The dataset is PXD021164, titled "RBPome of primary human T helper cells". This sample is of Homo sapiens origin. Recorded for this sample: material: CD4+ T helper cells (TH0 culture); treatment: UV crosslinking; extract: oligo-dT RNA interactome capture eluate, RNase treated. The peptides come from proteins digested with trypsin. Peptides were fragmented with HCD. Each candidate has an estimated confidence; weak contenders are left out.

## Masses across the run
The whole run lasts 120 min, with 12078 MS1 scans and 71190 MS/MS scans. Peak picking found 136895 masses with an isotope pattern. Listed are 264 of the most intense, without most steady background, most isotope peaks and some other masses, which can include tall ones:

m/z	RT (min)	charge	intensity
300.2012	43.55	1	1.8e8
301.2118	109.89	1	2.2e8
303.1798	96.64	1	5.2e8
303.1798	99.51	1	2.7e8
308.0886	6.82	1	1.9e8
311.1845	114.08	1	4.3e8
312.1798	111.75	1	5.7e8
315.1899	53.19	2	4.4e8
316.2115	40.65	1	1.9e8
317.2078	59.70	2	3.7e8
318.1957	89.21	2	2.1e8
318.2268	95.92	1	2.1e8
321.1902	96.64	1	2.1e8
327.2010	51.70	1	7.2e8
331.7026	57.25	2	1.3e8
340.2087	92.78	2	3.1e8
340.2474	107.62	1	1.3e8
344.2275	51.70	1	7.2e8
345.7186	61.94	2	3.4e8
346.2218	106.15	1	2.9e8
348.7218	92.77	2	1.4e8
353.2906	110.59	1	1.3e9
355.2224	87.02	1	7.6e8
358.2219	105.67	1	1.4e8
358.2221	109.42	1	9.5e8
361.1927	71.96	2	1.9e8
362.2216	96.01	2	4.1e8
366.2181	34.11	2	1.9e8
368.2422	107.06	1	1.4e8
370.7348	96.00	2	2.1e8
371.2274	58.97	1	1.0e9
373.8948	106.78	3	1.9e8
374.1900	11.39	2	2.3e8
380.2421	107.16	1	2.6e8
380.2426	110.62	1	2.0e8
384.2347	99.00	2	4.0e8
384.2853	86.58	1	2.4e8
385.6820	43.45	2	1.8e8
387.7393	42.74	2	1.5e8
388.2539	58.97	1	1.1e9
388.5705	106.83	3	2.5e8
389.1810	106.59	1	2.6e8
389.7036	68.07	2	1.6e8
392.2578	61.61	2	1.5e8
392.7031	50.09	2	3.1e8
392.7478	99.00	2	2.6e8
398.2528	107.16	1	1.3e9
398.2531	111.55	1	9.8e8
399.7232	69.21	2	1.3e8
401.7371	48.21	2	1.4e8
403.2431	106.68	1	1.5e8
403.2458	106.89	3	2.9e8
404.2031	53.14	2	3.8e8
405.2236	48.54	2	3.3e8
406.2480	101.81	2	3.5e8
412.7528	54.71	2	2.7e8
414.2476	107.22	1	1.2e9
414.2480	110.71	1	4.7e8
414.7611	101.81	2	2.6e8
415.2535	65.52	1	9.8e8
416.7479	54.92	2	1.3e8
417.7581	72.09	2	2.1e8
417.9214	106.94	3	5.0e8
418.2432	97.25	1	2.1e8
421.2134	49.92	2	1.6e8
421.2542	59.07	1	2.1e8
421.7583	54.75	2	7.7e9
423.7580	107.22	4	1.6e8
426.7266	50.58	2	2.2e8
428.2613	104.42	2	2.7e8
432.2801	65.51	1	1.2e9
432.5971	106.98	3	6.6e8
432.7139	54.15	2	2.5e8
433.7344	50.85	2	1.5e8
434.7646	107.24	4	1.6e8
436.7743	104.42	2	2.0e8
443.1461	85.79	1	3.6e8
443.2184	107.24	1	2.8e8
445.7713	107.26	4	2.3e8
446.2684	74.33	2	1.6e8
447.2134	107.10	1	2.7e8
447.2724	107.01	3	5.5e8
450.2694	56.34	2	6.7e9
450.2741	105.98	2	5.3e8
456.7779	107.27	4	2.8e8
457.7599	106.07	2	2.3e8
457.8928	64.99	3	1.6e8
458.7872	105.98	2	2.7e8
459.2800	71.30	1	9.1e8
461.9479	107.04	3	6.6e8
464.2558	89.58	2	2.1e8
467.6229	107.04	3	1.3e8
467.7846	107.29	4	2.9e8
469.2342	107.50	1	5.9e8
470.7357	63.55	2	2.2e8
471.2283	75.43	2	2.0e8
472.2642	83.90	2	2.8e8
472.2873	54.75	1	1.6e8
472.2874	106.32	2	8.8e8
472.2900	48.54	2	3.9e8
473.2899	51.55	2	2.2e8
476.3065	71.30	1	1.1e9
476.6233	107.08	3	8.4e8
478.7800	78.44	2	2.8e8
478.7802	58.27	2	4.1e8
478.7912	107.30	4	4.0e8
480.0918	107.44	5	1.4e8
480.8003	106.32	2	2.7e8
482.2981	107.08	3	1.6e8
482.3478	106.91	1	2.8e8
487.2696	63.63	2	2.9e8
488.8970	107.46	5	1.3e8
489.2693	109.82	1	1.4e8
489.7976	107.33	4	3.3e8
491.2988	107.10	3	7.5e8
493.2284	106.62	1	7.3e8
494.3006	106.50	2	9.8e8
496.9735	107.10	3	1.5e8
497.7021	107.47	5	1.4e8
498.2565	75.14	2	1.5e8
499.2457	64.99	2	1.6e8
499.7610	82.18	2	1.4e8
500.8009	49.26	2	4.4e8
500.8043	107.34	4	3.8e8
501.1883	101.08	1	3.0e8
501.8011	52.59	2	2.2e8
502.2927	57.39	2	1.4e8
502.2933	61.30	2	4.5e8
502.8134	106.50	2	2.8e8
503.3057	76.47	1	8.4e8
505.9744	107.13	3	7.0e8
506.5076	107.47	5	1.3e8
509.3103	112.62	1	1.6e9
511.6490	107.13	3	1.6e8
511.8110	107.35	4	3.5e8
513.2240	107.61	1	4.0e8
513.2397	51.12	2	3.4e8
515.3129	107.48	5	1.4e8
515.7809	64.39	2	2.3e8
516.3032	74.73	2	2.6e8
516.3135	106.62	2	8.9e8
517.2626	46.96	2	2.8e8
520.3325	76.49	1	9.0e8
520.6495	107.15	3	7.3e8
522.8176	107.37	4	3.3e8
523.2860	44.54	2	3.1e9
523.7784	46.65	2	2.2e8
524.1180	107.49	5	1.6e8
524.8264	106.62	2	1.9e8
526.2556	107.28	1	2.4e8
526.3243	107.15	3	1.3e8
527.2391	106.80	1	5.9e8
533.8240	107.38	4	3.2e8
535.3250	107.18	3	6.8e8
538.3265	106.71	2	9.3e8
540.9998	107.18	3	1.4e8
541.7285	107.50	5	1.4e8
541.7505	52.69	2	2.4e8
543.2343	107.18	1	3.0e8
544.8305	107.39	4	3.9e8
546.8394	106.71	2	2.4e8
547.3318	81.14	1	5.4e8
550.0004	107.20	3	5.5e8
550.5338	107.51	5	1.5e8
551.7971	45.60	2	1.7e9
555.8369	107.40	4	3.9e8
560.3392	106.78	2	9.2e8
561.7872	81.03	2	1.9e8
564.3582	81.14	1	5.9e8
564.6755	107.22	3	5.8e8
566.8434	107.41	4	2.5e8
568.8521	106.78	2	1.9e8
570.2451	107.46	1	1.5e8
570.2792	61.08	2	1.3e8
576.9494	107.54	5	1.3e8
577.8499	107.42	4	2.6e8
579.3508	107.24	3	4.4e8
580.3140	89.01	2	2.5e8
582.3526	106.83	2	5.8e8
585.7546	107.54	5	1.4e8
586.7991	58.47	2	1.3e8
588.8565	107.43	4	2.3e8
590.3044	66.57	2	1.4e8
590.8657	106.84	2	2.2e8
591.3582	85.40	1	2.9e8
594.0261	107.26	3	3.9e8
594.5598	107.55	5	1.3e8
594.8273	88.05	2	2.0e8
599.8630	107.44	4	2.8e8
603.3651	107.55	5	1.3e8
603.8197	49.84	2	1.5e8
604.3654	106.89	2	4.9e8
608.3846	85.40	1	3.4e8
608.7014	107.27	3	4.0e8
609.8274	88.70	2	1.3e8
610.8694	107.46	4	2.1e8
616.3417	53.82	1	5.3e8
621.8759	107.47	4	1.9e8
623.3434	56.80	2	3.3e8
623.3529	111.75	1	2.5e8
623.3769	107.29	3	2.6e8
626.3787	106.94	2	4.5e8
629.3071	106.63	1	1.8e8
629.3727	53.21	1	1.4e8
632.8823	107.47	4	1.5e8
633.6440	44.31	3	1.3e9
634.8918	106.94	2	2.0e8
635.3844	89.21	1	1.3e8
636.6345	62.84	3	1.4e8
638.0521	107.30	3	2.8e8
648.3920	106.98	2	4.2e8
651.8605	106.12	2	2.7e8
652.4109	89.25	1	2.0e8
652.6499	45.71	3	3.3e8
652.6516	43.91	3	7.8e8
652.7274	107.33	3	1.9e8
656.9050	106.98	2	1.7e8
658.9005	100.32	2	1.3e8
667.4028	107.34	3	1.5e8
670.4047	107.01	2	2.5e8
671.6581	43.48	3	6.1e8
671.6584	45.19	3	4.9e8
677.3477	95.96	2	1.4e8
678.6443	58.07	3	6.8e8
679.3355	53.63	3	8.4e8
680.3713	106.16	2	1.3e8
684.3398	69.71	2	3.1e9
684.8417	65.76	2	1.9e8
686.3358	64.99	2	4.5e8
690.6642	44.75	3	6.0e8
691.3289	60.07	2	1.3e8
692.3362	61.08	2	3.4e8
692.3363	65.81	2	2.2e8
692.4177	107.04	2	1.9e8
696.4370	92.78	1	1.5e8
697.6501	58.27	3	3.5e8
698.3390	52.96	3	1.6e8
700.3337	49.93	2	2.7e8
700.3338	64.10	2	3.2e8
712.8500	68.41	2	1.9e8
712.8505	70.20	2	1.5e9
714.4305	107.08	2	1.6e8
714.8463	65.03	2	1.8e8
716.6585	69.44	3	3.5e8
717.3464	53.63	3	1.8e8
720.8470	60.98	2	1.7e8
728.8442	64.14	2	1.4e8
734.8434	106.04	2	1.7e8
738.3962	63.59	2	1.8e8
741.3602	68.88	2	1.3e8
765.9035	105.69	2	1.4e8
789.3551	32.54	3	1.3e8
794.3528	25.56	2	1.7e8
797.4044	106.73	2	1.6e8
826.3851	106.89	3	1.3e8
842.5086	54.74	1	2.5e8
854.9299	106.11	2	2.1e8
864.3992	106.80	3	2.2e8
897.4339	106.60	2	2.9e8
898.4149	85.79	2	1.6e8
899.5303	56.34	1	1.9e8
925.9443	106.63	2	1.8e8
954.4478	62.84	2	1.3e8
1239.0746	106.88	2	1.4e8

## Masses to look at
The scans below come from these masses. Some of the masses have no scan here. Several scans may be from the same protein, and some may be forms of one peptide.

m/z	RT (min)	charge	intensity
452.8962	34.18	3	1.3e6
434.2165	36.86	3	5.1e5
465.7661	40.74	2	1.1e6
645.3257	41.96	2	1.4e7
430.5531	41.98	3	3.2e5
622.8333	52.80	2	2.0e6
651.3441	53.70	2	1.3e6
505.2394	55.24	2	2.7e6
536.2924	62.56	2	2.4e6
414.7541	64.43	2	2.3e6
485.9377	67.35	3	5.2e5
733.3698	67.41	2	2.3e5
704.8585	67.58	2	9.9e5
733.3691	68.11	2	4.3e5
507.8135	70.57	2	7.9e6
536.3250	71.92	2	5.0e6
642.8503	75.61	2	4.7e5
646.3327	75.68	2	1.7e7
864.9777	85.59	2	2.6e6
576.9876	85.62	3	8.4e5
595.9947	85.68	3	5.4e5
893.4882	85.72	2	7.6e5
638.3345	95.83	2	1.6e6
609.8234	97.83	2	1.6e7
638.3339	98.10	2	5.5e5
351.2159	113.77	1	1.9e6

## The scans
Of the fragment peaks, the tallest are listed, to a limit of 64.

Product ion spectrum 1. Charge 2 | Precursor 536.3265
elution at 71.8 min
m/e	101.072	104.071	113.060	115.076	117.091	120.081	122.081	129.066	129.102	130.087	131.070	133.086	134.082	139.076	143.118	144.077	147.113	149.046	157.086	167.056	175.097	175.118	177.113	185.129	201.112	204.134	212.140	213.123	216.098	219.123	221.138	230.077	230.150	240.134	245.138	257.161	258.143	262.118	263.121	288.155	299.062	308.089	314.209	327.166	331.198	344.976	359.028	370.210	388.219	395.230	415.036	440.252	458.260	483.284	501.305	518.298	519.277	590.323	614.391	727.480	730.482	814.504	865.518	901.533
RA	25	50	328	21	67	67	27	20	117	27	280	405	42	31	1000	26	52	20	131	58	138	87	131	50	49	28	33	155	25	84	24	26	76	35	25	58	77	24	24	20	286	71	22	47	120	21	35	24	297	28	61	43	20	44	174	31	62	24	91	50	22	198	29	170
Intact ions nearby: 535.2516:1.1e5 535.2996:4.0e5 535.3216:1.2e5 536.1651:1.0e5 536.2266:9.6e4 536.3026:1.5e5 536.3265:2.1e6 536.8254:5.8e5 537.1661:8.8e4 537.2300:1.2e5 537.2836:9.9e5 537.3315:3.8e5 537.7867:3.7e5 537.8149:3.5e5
Sequences that fit:
1) [Carbamidomethyl]-LSSLIIGPSK (probable)
Source protein: La-related protein 4B (LARP4B, Q92615)
Annotated peaks:
mz,ion
129.102,y1-H2O+
130.087,y1-NH3+
143.118,a1+
147.113,y1+
230.150,a2+
240.134,b2-H2O+
258.143,b2+
288.155,SSL internal
314.209,SLI internal
327.166,b3-H2O+
331.198,y3+
370.210,y4-H2O+
388.219,y4+
440.252,b4-H2O+
458.260,b4+
501.305,y5+
614.391,y6+
727.480,y7+
814.504,y8+
901.533,y9+

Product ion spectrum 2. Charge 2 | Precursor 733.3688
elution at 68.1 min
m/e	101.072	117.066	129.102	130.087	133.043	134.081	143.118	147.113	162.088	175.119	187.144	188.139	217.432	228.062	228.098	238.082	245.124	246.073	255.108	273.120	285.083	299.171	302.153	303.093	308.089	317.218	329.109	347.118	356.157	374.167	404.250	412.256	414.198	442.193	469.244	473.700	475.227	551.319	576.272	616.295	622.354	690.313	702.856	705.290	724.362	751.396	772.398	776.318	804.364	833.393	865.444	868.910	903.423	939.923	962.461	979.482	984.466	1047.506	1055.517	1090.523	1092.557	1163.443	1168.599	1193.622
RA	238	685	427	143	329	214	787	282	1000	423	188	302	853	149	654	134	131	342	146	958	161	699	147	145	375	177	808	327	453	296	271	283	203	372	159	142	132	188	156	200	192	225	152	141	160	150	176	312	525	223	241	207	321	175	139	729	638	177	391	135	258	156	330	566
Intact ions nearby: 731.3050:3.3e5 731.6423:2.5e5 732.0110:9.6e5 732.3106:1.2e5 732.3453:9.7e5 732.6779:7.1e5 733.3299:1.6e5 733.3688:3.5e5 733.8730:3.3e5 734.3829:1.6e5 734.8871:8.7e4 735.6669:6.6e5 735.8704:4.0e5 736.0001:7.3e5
Sequences that fit:
1) [Carbamidomethyl]-SQTINNEAFSGIK (favoured)
Source protein: Isoform 3 of Tudor domain-containing protein 3 (TDRD3, Q9H7E2-3) (or a close relative), if the peptide is right
Annotated peaks:
mz,ion
101.072,immonium Q
117.066,a1+
129.102,y1-H2O+
130.087,y1-NH3+
147.113,y1+
245.124,a2+
255.108,b2-H2O+
273.120,b2+
317.218,y3+
356.157,b3-H2O+
374.167,b3+
404.250,y4+
469.244,b4-H2O+
551.319,y5+
622.354,y6+
724.362,parent-H2O++
751.396,y7+
865.444,y8+
962.461,y9-NH3+
979.482,y9+
1092.557,y10+
1193.622,y11+

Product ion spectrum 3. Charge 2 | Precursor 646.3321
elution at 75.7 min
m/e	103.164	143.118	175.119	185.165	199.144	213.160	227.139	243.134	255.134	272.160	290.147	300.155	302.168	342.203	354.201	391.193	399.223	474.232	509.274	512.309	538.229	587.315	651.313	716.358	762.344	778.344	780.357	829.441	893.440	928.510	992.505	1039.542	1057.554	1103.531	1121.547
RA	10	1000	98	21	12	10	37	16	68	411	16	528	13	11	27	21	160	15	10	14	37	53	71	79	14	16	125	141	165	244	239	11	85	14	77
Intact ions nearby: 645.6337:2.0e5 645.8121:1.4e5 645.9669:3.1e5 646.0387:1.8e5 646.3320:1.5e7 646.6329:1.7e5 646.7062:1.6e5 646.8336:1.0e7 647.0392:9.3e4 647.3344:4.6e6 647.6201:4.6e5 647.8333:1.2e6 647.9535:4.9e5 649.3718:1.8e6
Sequences that fit:
1) [Carbamidomethyl]-IEVIEIM[Oxidation]TDR (probable)
Source protein: Heterogeneous nuclear ribonucleoprotein A1 (HNRNPA1, P09651) (or a close relative)
Annotated peaks:
mz,ion
143.118,a1+
175.119,y1+
185.165,VI-CO internal
213.160,VI internal
243.134,IE internal
272.160,a2+
290.147,y2+
300.155,b2+
342.203,EVI internal
391.193,y3+
399.223,b3+
474.232,y4-CH4SO+
512.309,b4+
538.229,y4+
587.315,y5-CH4SO+
651.313,y5+
716.358,y6-CH4SO+
762.344,y6-H2O+
780.357,y6+
829.441,y7-CH4SO+
893.440,y7+
928.510,y8-CH4SO+
992.505,y8+
1057.554,y9-CH4SO+
1103.531,y9-H2O+
1121.547,y9+

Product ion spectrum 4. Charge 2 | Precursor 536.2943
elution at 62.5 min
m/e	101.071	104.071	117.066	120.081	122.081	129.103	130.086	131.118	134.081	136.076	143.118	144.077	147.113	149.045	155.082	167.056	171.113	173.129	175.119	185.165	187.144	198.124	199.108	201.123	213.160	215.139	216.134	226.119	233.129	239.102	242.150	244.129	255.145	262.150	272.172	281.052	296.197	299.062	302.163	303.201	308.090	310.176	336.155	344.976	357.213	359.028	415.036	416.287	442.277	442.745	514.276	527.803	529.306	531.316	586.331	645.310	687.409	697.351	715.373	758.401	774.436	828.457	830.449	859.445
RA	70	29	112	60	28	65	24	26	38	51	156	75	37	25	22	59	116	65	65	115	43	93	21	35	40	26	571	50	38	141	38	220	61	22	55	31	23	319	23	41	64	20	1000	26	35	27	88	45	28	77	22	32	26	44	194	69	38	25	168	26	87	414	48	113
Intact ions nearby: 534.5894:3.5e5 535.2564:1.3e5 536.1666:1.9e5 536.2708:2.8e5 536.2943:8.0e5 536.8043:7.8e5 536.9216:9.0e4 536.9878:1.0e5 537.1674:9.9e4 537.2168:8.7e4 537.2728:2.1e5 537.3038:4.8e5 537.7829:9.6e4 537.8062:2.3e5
Sequences that fit:
1) [Carbamidomethyl]-SVLEGSGLPR (favoured)
Source protein: Isoform 3 of Tudor domain-containing protein 3 (TDRD3, Q9H7E2-3) (or a close relative), if the peptide is right
Annotated peaks:
mz,ion
117.066,a1+
175.119,y1+
216.134,a2+
226.119,b2-H2O+
244.129,b2+
255.145,y2-NH3+
272.172,y2+
357.213,b3+
442.277,y4+
529.306,y5+
586.331,y6+
715.373,y7+
828.457,y8+

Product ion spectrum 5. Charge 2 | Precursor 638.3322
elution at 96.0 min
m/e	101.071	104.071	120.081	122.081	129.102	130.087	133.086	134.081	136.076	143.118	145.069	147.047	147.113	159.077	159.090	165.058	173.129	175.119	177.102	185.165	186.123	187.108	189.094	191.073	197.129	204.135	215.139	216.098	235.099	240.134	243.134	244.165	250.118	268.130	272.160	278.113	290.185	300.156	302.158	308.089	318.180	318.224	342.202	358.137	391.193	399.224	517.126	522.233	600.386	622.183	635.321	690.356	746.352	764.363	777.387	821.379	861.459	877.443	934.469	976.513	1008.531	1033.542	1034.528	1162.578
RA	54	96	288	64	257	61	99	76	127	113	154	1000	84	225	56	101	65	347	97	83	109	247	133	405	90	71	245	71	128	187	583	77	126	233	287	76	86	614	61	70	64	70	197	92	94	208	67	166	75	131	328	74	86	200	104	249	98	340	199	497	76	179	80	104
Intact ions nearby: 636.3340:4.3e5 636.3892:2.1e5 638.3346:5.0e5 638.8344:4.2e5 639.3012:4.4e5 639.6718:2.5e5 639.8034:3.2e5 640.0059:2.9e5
Against scan 3, this peptide measures about 16.00 Da lighter. The peaks in common include scan 3's b2+, b3+, y1+ and y3+. Moved by the same mass: scan 3's y4+ to 522.233, y5+ to 635.321, y6+ to 764.363, y7+ to 877.443, y8+ to 976.513.
Sequences that fit:
1) IE[Carbamidomethyl]VIEIMTDR (favoured)
2) [Carbamidomethyl]-IEVIEIMTDR (outside chance)
Source protein: Heterogeneous nuclear ribonucleoprotein A1 (HNRNPA1, P09651) (or a close relative), if the peptide is right
Annotated peaks, assuming the first:
mz,ion
175.119,y1+
272.160,a2+
300.156,b2+
342.202,VIE internal
391.193,y3+
399.224,b3+
522.233,y4+
635.321,y5+
746.352,y6-H2O+
764.363,y6+
877.443,y7+
976.513,y8+
1162.578,y9+

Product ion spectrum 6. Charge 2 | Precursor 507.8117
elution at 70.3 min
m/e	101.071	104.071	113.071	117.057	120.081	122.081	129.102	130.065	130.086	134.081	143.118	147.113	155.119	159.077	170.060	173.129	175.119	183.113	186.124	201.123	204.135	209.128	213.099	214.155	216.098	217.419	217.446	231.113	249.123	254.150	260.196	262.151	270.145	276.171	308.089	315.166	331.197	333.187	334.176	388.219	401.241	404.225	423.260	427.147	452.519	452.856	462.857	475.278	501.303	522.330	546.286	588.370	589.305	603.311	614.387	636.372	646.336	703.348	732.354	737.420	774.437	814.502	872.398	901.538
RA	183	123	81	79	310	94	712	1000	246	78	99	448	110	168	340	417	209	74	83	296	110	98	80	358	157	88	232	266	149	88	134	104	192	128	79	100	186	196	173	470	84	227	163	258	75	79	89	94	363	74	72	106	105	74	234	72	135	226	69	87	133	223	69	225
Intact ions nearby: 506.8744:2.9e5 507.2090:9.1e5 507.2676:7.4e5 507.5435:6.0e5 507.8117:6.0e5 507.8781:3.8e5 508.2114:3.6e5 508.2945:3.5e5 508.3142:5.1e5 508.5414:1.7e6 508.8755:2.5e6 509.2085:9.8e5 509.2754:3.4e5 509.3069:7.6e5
Relative to scan 1, the neutral mass is about 57.03 Da lighter. The peaks in common include scan 1's y1+, y3+, y4+, y5+, y6+, y8+ and y9+. Moved by the same mass: that scan's b4+ to 401.241.
Sequences that fit:
1) LSSLIIGPSK (secure)
Source protein: La-related protein 4B (LARP4B, Q92615)
Annotated peaks:
mz,ion
129.102,y1-H2O+
130.086,y1-NH3+
147.113,y1+
173.129,a2+
183.113,b2-H2O+
201.123,b2+
270.145,b3-H2O+
331.197,y3+
388.219,y4+
401.241,b4+
501.303,y5+
614.387,y6+
814.502,y8+
901.538,y9+

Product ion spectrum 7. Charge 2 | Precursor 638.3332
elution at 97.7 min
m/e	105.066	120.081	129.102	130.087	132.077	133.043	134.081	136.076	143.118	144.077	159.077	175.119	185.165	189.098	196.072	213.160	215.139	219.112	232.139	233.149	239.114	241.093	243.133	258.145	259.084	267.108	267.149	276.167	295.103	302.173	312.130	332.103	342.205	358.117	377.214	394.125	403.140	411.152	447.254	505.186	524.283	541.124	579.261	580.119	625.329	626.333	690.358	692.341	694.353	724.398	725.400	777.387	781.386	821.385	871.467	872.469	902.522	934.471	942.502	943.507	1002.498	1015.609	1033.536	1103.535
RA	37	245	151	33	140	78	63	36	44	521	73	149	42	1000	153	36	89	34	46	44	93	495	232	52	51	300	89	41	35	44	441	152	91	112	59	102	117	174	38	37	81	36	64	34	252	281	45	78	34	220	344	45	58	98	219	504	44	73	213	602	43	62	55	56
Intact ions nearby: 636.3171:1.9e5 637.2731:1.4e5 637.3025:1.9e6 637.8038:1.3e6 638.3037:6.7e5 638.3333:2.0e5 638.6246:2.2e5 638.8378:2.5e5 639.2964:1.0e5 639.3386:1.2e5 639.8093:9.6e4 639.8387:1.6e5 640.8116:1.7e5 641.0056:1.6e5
Sequences that fit:
1) IEVIEIMTD[Carbamidomethyl]R (outside chance)
2) IEVIEIM[Carbamidomethyl]TDR (outside chance)
Source protein: Heterogeneous nuclear ribonucleoprotein A1 (HNRNPA1, P09651) (or a close relative), if the peptide is right
Annotated peaks, assuming the first:
mz,ion
175.119,y1+
215.139,a2+
243.133,b2+
342.205,b3+
579.261,y4+
692.341,y5+
821.385,y6+
934.471,y7+
1033.536,y8+

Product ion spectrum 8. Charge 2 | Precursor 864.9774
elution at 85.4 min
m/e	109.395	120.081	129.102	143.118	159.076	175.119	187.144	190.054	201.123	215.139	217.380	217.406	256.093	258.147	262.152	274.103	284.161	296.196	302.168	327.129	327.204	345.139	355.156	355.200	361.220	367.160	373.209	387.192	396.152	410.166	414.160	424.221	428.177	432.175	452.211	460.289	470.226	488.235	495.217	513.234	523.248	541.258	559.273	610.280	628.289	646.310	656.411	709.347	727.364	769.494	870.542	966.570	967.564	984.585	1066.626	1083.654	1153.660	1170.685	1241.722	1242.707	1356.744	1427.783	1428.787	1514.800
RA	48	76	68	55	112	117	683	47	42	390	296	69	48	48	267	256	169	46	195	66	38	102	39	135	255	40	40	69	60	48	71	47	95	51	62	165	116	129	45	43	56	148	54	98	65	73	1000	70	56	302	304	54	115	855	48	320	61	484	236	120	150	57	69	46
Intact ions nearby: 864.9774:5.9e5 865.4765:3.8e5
Sequences that fit:
1) TLSADASVNTLPVVVSR (secure)
Source protein: La-related protein 4B (LARP4B, Q92615)
Annotated peaks:
mz,ion
159.076,SA internal
175.119,y1+
187.144,a2+
201.123,LS internal
215.139,b2+
256.093,SAD-H2O internal
258.147,ASV internal
262.152,y2+
274.103,SAD internal
284.161,b3-H2O+
296.196,PVV internal
302.168,b3+
345.139,SADA internal
355.200,b4-H2O+
361.220,y3+
373.209,b4+
460.289,y4+
470.226,b5-H2O+
488.235,b5+
541.258,b6-H2O+
559.273,b6+
628.289,b7-H2O+
646.310,b7+
656.411,y6+
727.364,b8-H2O+
769.494,y7+
870.542,y8+
966.570,y9-H2O+
967.564,y9-NH3+
984.585,y9+
1066.626,y10-NH3+
1083.654,y10+
1153.660,y11-NH3+
1170.685,y11+
1241.722,y12+
1356.744,y13+
1427.783,y14+
1428.787,y14+ M+1

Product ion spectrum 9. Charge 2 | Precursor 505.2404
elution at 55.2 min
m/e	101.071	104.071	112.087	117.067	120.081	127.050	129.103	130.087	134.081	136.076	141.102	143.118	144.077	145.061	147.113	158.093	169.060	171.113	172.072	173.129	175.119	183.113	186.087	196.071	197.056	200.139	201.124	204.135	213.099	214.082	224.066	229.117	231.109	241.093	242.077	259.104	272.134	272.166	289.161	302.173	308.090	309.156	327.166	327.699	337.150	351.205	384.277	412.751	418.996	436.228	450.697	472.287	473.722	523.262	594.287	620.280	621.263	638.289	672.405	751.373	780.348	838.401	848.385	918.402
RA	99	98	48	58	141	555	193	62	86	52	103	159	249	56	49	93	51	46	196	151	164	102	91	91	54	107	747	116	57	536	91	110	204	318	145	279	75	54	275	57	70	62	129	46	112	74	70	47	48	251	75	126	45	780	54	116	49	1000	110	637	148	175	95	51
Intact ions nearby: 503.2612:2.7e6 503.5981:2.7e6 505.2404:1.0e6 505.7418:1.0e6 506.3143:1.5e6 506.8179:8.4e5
Sequences that fit:
1) [Carbamidomethyl]-NSLDSFGGR (probable)
Source protein: DBIRD complex subunit ZNF326 (ZNF326, Q5BKZ1)
Annotated peaks:
mz,ion
112.087,immonium R-NH3
120.081,immonium F
144.077,a1+
158.093,y1-NH3+
172.072,b1+
173.129,SL-CO internal
175.119,y1+
183.113,SL-H2O internal
201.124,SL internal
229.117,LD internal
231.109,a2+
241.093,b2-H2O+
242.077,b2-NH3+
259.104,b2+
272.134,y3-NH3+
289.161,y3+
436.228,y4+
523.262,y5+
620.280,y6-H2O+
621.263,y6-NH3+
638.289,y6+
751.373,y7+
838.401,y8+

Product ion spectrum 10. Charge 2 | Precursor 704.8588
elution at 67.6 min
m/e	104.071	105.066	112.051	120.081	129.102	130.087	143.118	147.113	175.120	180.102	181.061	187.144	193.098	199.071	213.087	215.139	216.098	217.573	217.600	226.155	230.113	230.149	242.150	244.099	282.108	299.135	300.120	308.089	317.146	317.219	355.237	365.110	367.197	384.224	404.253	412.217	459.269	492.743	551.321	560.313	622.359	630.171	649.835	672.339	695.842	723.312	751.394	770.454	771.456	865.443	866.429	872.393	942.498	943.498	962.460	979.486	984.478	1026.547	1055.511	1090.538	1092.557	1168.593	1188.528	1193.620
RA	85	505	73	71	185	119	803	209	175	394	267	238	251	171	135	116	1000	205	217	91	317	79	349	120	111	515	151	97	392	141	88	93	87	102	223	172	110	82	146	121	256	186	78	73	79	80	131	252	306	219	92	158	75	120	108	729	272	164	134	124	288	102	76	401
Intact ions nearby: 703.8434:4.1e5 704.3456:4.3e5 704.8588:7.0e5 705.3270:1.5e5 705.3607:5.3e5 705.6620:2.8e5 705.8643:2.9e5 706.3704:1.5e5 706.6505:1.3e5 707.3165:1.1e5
Sequences that fit:
1) SQTINNEAFSGIK (secure)
Source protein: Isoform 3 of Tudor domain-containing protein 3 (TDRD3, Q9H7E2-3) (or a close relative)
Annotated peaks:
mz,ion
120.081,immonium F
129.102,y1-H2O+
130.087,y1-NH3+
147.113,y1+
187.144,TI-CO internal
199.071,b2-NH3+
215.139,TI internal
216.098,b2+
230.113,QT internal
299.135,b3-H2O+
300.120,b3-NH3+
317.146,b3+
317.219,y3+
367.197,y7-H2O++
404.253,y4+
412.217,b4-H2O+
551.321,y5+
622.359,y6+
751.394,y7+
865.443,y8+
962.460,y9-NH3+
979.486,y9+
1193.620,y11+

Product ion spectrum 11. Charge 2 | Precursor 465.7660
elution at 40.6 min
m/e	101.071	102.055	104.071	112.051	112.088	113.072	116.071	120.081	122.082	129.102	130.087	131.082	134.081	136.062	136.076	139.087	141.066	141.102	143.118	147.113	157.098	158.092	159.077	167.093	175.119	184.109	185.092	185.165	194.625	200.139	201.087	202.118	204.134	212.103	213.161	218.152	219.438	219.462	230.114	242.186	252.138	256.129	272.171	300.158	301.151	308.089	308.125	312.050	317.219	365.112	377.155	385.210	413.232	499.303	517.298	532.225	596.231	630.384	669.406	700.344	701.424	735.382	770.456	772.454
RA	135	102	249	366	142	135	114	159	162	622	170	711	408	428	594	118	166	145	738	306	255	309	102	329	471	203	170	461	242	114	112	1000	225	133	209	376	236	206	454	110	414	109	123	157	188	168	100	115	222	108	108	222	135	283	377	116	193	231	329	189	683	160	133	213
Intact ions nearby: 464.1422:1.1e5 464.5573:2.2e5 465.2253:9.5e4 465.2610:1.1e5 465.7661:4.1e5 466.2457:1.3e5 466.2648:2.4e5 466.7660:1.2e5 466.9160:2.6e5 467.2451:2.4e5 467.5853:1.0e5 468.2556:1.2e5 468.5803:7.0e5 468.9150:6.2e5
Sequences that fit:
1) [Carbamidomethyl]-TAAIAEVAK (probable)
Source protein: Isoform 3 of Tudor domain-containing protein 3 (TDRD3, Q9H7E2-3) (or a close relative)
Annotated peaks:
mz,ion
102.055,immonium E
129.102,y1-H2O+
130.087,y1-NH3+
131.082,a1+
147.113,y1+
159.077,b1+
200.139,y2-H2O+
202.118,a2+
212.103,b2-H2O+
218.152,y2+
230.114,b2+
300.158,AEV internal
301.151,b3+
317.219,y3+
385.210,AIAE internal
517.298,y5+
630.384,y6+
701.424,y7+
772.454,y8+

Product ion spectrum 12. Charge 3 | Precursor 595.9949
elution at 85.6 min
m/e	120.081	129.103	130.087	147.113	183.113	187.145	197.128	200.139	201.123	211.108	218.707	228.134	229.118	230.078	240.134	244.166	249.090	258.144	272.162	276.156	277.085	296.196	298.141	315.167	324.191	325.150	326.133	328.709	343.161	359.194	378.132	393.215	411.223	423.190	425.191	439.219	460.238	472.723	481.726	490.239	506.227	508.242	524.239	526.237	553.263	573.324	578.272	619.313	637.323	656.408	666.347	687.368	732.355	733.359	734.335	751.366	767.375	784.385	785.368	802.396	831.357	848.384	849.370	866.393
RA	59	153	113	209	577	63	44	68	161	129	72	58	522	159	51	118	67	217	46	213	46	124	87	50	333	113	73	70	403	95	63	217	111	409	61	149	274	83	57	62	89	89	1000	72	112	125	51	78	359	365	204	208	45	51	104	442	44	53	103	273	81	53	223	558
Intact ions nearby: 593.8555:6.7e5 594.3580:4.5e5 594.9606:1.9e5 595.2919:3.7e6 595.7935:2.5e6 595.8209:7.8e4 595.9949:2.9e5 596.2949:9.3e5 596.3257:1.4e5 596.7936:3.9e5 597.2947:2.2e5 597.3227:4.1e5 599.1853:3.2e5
Sequences that fit:
1) [Carbamidomethyl]-TLSADASVNTLPVVVSR (outside chance)
Source protein: La-related protein 4B (LARP4B, Q92615), if the peptide is right
Annotated peaks:
mz,ion
244.166,a2+
272.162,b2+
328.709,y6++
359.194,b3+
656.408,y6+
784.385,b8-H2O+
802.396,b8+

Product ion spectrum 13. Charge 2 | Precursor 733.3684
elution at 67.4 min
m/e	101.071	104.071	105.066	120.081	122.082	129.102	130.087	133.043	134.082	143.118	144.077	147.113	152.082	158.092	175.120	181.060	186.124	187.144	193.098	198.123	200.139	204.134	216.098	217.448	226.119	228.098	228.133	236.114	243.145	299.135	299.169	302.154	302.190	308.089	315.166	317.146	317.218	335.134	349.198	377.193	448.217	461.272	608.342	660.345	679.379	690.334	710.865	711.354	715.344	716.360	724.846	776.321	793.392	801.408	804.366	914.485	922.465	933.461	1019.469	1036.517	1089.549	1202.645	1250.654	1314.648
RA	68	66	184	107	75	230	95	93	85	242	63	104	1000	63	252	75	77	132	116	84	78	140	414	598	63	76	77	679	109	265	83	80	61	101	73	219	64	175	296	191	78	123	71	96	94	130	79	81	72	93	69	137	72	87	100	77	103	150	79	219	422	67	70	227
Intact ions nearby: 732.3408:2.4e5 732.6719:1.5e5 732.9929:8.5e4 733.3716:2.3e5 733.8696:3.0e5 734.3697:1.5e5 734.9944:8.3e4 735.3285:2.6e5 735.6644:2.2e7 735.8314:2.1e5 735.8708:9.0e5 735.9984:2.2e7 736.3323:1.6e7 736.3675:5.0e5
Sequences that fit: not identified

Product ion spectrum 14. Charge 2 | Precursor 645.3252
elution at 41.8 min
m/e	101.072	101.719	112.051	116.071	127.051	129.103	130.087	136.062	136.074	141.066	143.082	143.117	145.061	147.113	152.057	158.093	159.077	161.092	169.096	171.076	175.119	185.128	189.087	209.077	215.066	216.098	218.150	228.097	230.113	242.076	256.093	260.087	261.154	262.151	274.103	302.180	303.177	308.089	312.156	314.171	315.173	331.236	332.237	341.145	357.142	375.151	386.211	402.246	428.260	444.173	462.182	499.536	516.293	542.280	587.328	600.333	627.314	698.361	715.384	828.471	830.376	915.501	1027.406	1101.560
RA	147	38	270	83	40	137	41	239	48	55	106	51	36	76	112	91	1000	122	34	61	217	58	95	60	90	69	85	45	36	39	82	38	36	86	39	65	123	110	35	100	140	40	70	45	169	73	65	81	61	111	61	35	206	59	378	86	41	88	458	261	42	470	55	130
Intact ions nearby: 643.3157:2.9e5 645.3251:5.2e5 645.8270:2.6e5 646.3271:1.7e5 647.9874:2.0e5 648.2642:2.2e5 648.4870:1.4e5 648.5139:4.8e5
Sequences that fit:
1) STE[Carbamidomethyl]SLQANVQR (probable)
Source protein: Large ribosomal subunit protein eL13 (RPL13, P26373)
Annotated peaks:
mz,ion
101.072,immonium Q
158.093,y1-NH3+
161.092,a2+
171.076,b2-H2O+
175.119,y1+
189.087,b2+
256.093,E[Carbamidomethyl]S-H2O internal
274.103,E[Carbamidomethyl]S internal
303.177,y2+
357.142,b3-H2O+
375.151,b3+
402.246,y3+
444.173,b4-H2O+
462.182,b4+
516.293,y4+
542.280,y9-H2O++
587.328,y5+
698.361,y6-NH3+
715.384,y6+
828.471,y7+
915.501,y8+
1101.560,y9+

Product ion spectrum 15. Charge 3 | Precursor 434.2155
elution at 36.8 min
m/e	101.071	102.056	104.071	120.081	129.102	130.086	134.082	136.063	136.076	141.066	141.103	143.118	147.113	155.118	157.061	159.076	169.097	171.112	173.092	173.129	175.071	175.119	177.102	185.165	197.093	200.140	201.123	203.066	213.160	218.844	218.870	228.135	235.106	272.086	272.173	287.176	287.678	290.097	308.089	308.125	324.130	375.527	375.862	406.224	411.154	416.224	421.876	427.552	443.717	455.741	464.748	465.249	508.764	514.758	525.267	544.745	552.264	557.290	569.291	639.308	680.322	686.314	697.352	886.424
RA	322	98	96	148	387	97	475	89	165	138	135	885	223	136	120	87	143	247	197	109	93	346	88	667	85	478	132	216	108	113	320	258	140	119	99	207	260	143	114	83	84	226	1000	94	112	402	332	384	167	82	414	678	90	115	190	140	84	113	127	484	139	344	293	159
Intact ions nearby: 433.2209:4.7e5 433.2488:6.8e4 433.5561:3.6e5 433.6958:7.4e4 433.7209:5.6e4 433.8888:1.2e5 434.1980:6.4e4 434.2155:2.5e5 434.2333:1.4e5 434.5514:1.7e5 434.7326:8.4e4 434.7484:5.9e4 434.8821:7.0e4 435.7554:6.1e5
Sequences that fit:
1) LVSDSLSEH[Carbamidomethyl]EK (outside chance)
2) LVSDSLSEHE[Carbamidomethyl]K (outside chance)
3) LVSDSLSE[Carbamidomethyl]HEK (outside chance)
Source protein: Zinc finger RNA-binding protein (ZFR, Q96KR1), if the peptide is right
Annotated peaks, assuming the first:
mz,ion
102.056,immonium E
129.102,y1-H2O+
130.086,y1-NH3+
147.113,y1+
185.165,a2+
213.160,b2+
443.717,y7++
544.745,y9++
686.314,y5+
886.424,y7+

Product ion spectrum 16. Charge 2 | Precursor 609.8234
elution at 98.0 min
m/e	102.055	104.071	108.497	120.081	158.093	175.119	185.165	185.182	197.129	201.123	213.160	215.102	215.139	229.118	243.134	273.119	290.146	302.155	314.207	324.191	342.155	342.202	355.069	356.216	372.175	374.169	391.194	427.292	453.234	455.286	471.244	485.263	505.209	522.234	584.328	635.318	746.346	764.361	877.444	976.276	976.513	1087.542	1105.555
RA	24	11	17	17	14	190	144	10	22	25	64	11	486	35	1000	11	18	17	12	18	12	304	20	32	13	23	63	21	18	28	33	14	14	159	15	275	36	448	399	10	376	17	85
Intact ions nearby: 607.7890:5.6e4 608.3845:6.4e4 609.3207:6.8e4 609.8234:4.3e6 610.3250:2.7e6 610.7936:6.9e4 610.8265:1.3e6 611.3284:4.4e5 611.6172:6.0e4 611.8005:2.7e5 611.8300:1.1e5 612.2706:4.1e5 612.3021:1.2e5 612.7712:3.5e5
Against scan 3, the neutral mass is about 73.02 Da lighter. Recurring here: that scan's y1+, y2+ and y3+.
Sequences that fit:
1) IEVIEIMTDR (secure)
Source protein: Heterogeneous nuclear ribonucleoprotein A1 (HNRNPA1, P09651) (or a close relative)
Annotated peaks:
mz,ion
102.055,immonium E
158.093,y1-NH3+
175.119,y1+
185.165,VI-CO internal
201.123,EV-CO internal
213.160,VI internal
215.139,a2+
229.118,EV internal
243.134,b2+
273.119,y2-NH3+
290.146,y2+
314.207,a3+
324.191,b3-H2O+
342.202,b3+
356.216,IEI internal
374.169,y3-NH3+
391.194,y3+
427.292,a4+
455.286,b4+
471.244,EVIE internal
505.209,y4-NH3+
522.234,y4+
584.328,b5+
635.318,y5+
746.346,y6-H2O+
764.361,y6+
877.444,y7+
976.513,y8+
1087.542,y9-H2O+
1105.555,y9+

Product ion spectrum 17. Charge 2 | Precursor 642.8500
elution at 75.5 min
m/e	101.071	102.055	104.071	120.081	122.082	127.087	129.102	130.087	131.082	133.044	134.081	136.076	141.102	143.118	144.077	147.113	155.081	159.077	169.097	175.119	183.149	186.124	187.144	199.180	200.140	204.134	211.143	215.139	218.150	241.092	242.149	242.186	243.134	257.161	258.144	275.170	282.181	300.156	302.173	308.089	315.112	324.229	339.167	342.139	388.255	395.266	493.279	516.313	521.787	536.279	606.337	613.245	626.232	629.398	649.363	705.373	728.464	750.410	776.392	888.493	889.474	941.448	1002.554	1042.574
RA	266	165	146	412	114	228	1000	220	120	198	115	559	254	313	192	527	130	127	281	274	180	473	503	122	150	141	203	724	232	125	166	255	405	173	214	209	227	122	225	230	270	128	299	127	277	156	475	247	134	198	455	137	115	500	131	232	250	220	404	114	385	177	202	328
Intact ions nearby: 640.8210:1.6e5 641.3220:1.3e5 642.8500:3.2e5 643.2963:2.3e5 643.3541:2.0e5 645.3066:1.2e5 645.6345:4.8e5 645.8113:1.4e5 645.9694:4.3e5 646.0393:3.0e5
Sequences that fit:
1) LEGPC[Carbamidomethyl]VLQIQK (secure)
Source protein: Isoform 3 of Tudor domain-containing protein 3 (TDRD3, Q9H7E2-3)
Annotated peaks:
mz,ion
101.071,immonium Q
102.055,immonium E
129.102,y1-H2O+
130.087,y1-NH3+
133.044,immonium C(cam)
147.113,y1+
215.139,a2+
243.134,b2+
257.161,y2-H2O+
258.144,y2-NH3+
275.170,y2+
300.156,b3+
315.112,GPC[Carbamidomethyl] internal
388.255,y3+
493.279,y8++
516.313,y4+
521.787,y9++
629.398,y5+
728.464,y6+
888.493,y7+
1042.574,y9+

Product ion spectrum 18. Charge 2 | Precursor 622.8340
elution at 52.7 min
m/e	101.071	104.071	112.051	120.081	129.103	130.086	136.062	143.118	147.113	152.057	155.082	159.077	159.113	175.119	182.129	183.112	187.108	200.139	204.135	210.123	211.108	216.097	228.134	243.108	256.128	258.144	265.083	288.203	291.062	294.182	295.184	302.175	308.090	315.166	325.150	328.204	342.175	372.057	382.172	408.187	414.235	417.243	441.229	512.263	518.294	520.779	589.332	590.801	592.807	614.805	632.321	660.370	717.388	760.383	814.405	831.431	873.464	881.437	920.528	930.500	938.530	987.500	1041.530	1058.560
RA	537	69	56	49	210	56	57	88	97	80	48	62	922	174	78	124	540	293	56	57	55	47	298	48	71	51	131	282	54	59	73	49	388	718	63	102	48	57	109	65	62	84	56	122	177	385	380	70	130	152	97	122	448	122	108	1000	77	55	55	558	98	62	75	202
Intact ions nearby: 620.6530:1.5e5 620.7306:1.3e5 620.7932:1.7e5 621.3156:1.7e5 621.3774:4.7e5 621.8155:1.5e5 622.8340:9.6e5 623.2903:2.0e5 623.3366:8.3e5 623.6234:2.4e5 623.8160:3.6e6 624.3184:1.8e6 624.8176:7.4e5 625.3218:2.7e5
Sequences that fit:
1) SVQVNGAATELR (secure)
Source protein: La-related protein 4B (LARP4B, Q92615)
Annotated peaks:
mz,ion
101.071,immonium Q
159.113,a2+
175.119,y1+
187.108,b2+
200.139,VQ-CO internal
228.134,VQ internal
243.108,NGA internal
288.203,y2+
315.166,b3+
342.175,QVN internal
414.235,b4+
417.243,y3+
518.294,y4+
520.779,y10-H2O++
589.332,y5+
660.370,y6+
717.388,y7+
814.405,y8-NH3+
831.431,y8+
930.500,y9+
1041.530,y10-NH3+
1058.560,y10+

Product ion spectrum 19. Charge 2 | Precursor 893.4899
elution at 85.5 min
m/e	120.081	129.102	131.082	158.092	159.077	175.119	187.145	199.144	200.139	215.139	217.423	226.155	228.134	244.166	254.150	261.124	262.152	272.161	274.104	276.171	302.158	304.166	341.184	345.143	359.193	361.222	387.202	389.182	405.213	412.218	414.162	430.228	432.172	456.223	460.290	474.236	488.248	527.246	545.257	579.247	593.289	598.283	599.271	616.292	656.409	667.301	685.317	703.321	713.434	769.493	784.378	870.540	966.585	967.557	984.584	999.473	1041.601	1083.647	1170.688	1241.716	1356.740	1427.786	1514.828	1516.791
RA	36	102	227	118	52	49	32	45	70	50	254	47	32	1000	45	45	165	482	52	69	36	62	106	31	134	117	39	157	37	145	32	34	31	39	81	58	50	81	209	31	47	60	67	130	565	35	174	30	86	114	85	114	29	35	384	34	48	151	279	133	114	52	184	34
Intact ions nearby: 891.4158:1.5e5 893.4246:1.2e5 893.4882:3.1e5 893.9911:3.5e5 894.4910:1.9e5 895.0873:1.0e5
Compared with scan 8, the neutral mass is about 57.03 Da heavier. The peaks in common include that scan's y7+, y8+, y9+, y10+, y11+, y12+, y13+ and y14+. Moved by the same mass: that scan's b2+ to 272.161, b3+ to 359.193, b4+ to 430.228, b5+ to 545.257, b6+ to 616.292.
Sequences that fit:
1) [Carbamidomethyl]-TLSADASVNTLPVVVSR (favoured)
Source protein: La-related protein 4B (LARP4B, Q92615), if the peptide is right
Annotated peaks:
mz,ion
131.082,a1+
158.092,y1-NH3+
159.077,b1+
175.119,y1+
187.145,TL-CO internal
199.144,VV internal
215.139,TL internal
244.166,a2+
254.150,b2-H2O+
262.152,y2+
272.161,b2+
274.104,SAD internal
341.184,b3-H2O+
345.143,SADA internal
359.193,b3+
361.222,y3+
412.218,b4-H2O+
430.228,b4+
460.290,y4+
527.246,b5-H2O+
545.257,b5+
598.283,b6-H2O+
616.292,b6+
656.409,y6+
685.317,b7-H2O+
703.321,b7+
769.493,y7+
784.378,b8-H2O+
870.540,y8+
966.585,y9-H2O+
967.557,y9-NH3+
984.584,y9+
999.473,b10-H2O+
1083.647,y10+
1170.688,y11+
1241.716,y12+
1356.740,y13+
1427.786,y14+
1514.828,y15+

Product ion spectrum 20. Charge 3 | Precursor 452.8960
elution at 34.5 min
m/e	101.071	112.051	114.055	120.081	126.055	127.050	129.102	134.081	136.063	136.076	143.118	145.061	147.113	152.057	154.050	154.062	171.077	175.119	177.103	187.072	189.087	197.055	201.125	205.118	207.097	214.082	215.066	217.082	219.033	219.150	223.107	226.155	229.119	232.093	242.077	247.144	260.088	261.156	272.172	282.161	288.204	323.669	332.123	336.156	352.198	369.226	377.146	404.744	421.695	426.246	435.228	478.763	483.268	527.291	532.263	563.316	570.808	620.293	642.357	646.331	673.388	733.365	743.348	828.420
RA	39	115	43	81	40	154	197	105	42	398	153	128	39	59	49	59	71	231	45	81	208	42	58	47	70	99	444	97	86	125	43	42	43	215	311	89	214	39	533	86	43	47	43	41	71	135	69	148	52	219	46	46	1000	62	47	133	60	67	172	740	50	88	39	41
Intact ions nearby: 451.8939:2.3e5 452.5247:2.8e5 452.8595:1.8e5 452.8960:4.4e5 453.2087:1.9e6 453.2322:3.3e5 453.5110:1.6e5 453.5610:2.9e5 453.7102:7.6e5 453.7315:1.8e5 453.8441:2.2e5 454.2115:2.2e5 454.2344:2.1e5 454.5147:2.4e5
Sequences that fit:
1) SESPKE[Carbamidomethyl]PEQLR (uncertain)
Source protein: Heterogeneous nuclear ribonucleoprotein A1 (HNRNPA1, P09651) (or a close relative), if the peptide is right
Annotated peaks:
mz,ion
101.071,immonium Q
175.119,y1+
189.087,a2+
217.082,b2+
288.204,y2+
478.763,y7++
527.291,y8++
570.808,y9++
642.357,y5+
828.420,y6+

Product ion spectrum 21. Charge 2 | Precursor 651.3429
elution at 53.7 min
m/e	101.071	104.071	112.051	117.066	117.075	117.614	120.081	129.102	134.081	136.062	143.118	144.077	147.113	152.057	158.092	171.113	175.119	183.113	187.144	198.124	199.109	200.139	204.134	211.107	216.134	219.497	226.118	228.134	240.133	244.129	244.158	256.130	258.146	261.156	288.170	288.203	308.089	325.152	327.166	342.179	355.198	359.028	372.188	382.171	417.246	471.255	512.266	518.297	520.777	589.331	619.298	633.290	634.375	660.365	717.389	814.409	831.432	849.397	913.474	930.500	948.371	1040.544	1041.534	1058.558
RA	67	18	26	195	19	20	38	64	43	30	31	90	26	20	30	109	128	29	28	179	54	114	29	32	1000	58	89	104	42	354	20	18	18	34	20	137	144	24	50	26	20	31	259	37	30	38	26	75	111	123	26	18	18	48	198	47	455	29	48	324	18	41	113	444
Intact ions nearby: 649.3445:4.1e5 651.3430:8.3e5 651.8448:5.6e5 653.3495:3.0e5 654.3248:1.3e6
Relative to scan 18, this peptide measures about 57.02 Da heavier. Recurring here: scan 18's y3+, y4+, y5+, y6+, y7+, y8+, y9+ and y10+. Moved by the same mass: that scan's b2+ to 244.129, b3+ to 372.188, b4+ to 471.255.
Sequences that fit:
1) [Carbamidomethyl]-SVQVNGAATELR (favoured)
Source protein: La-related protein 4B (LARP4B, Q92615), if the peptide is right
Annotated peaks:
mz,ion
101.071,immonium Q
117.066,a1+
158.092,y1-NH3+
175.119,y1+
200.139,VQ-CO internal
216.134,a2+
226.118,b2-H2O+
228.134,VQ internal
244.129,b2+
288.203,y2+
342.179,QVN internal
372.188,b3+
417.246,y3+
471.255,b4+
518.297,y4+
520.777,y10-H2O++
589.331,y5+
660.365,y6+
717.389,y7+
814.409,y8-NH3+
831.432,y8+
913.474,y9-NH3+
930.500,y9+
1040.544,y10-H2O+
1041.534,y10-NH3+
1058.558,y10+

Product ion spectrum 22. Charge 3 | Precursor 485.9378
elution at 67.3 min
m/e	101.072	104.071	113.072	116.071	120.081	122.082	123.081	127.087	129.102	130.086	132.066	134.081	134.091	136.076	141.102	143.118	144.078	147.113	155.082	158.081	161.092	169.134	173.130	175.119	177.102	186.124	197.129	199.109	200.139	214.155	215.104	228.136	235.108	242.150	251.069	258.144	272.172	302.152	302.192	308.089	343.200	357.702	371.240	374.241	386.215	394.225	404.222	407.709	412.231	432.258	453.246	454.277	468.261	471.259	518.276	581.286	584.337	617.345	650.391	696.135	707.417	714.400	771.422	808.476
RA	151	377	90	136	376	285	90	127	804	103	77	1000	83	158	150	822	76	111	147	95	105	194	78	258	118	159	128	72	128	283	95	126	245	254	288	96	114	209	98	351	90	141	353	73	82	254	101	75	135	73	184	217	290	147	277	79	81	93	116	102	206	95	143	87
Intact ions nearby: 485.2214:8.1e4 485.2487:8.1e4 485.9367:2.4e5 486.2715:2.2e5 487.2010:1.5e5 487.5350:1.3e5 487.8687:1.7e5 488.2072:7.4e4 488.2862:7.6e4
Sequences that fit:
1) [Carbamidomethyl]-LATQLTGPVM[Oxidation]PVR (favoured)
Source protein: Large ribosomal subunit protein eL13 (RPL13, P26373), if the peptide is right
Annotated peaks:
mz,ion
101.072,immonium Q
143.118,a1+
175.119,y1+
186.124,y3++
214.155,a2+
242.150,b2+
343.200,b3+
357.702,y6++
371.240,y3+
386.215,y7++
453.246,b4-H2O+
454.277,y4-CH4SO+
471.259,b4+
518.276,y4+
584.337,b5+
617.345,y5+
707.417,y7-CH4SO+
714.400,y6+
771.422,y7+

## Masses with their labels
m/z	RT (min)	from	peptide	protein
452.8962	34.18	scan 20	SESPKE[Carbamidomethyl]PEQLR (only a guess)	HNRNPA1 (or a close relative), if the peptide is right
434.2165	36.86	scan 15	LVSDSLSEH[Carbamidomethyl]EK (only a guess)	ZFR, if the peptide is right
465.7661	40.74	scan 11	[Carbamidomethyl]-TAAIAEVAK	TDRD3 (or a close relative)
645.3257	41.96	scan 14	STE[Carbamidomethyl]SLQANVQR	RPL13
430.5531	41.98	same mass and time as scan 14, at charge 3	STE[Carbamidomethyl]SLQANVQR	RPL13
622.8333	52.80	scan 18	SVQVNGAATELR	LARP4B
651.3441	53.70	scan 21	[Carbamidomethyl]-SVQVNGAATELR (uncertain)	LARP4B, if the peptide is right
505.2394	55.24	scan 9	[Carbamidomethyl]-NSLDSFGGR	ZNF326
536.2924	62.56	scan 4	[Carbamidomethyl]-SVLEGSGLPR (uncertain)	TDRD3 (or a close relative), if the peptide is right
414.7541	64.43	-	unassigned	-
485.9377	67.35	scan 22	[Carbamidomethyl]-LATQLTGPVM[Oxidation]PVR (uncertain)	RPL13, if the peptide is right
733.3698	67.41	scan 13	unassigned	-
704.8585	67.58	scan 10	SQTINNEAFSGIK	TDRD3 (or a close relative)
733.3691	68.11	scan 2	[Carbamidomethyl]-SQTINNEAFSGIK (uncertain)	TDRD3 (or a close relative), if the peptide is right
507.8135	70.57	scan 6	LSSLIIGPSK	LARP4B
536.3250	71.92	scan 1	[Carbamidomethyl]-LSSLIIGPSK	LARP4B
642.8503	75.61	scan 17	LEGPC[Carbamidomethyl]VLQIQK	TDRD3
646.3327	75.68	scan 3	[Carbamidomethyl]-IEVIEIM[Oxidation]TDR	HNRNPA1 (or a close relative)
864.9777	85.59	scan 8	TLSADASVNTLPVVVSR	LARP4B
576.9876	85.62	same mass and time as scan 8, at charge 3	TLSADASVNTLPVVVSR	LARP4B
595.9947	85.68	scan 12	[Carbamidomethyl]-TLSADASVNTLPVVVSR (only a guess)	LARP4B, if the peptide is right
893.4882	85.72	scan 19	[Carbamidomethyl]-TLSADASVNTLPVVVSR (uncertain)	LARP4B, if the peptide is right
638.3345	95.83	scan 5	IE[Carbamidomethyl]VIEIMTDR (uncertain)	HNRNPA1 (or a close relative), if the peptide is right
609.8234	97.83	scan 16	IEVIEIMTDR	HNRNPA1 (or a close relative)
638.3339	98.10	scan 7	IEVIEIMTD[Carbamidomethyl]R (only a guess)	HNRNPA1 (or a close relative), if the peptide is right
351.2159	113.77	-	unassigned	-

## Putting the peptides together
- Scans 1, 6, 8 and 18: 3 peptides of La-related protein 4B (LARP4B, Q92615). These scans cover residues 554-563, 566-582 and 635-646 of its 738 residues. Scans 12, 19 and 21 may belong here too.
- Scans 10, 11 and 17: 3 peptides of Isoform 3 of Tudor domain-containing protein 3 (TDRD3, Q9H7E2-3). These scans cover residues 65-75, 228-236 and 551-563 of its 744 residues. 2 of the peptides could also come from a close relative. Scans 2 and 4 may belong here too.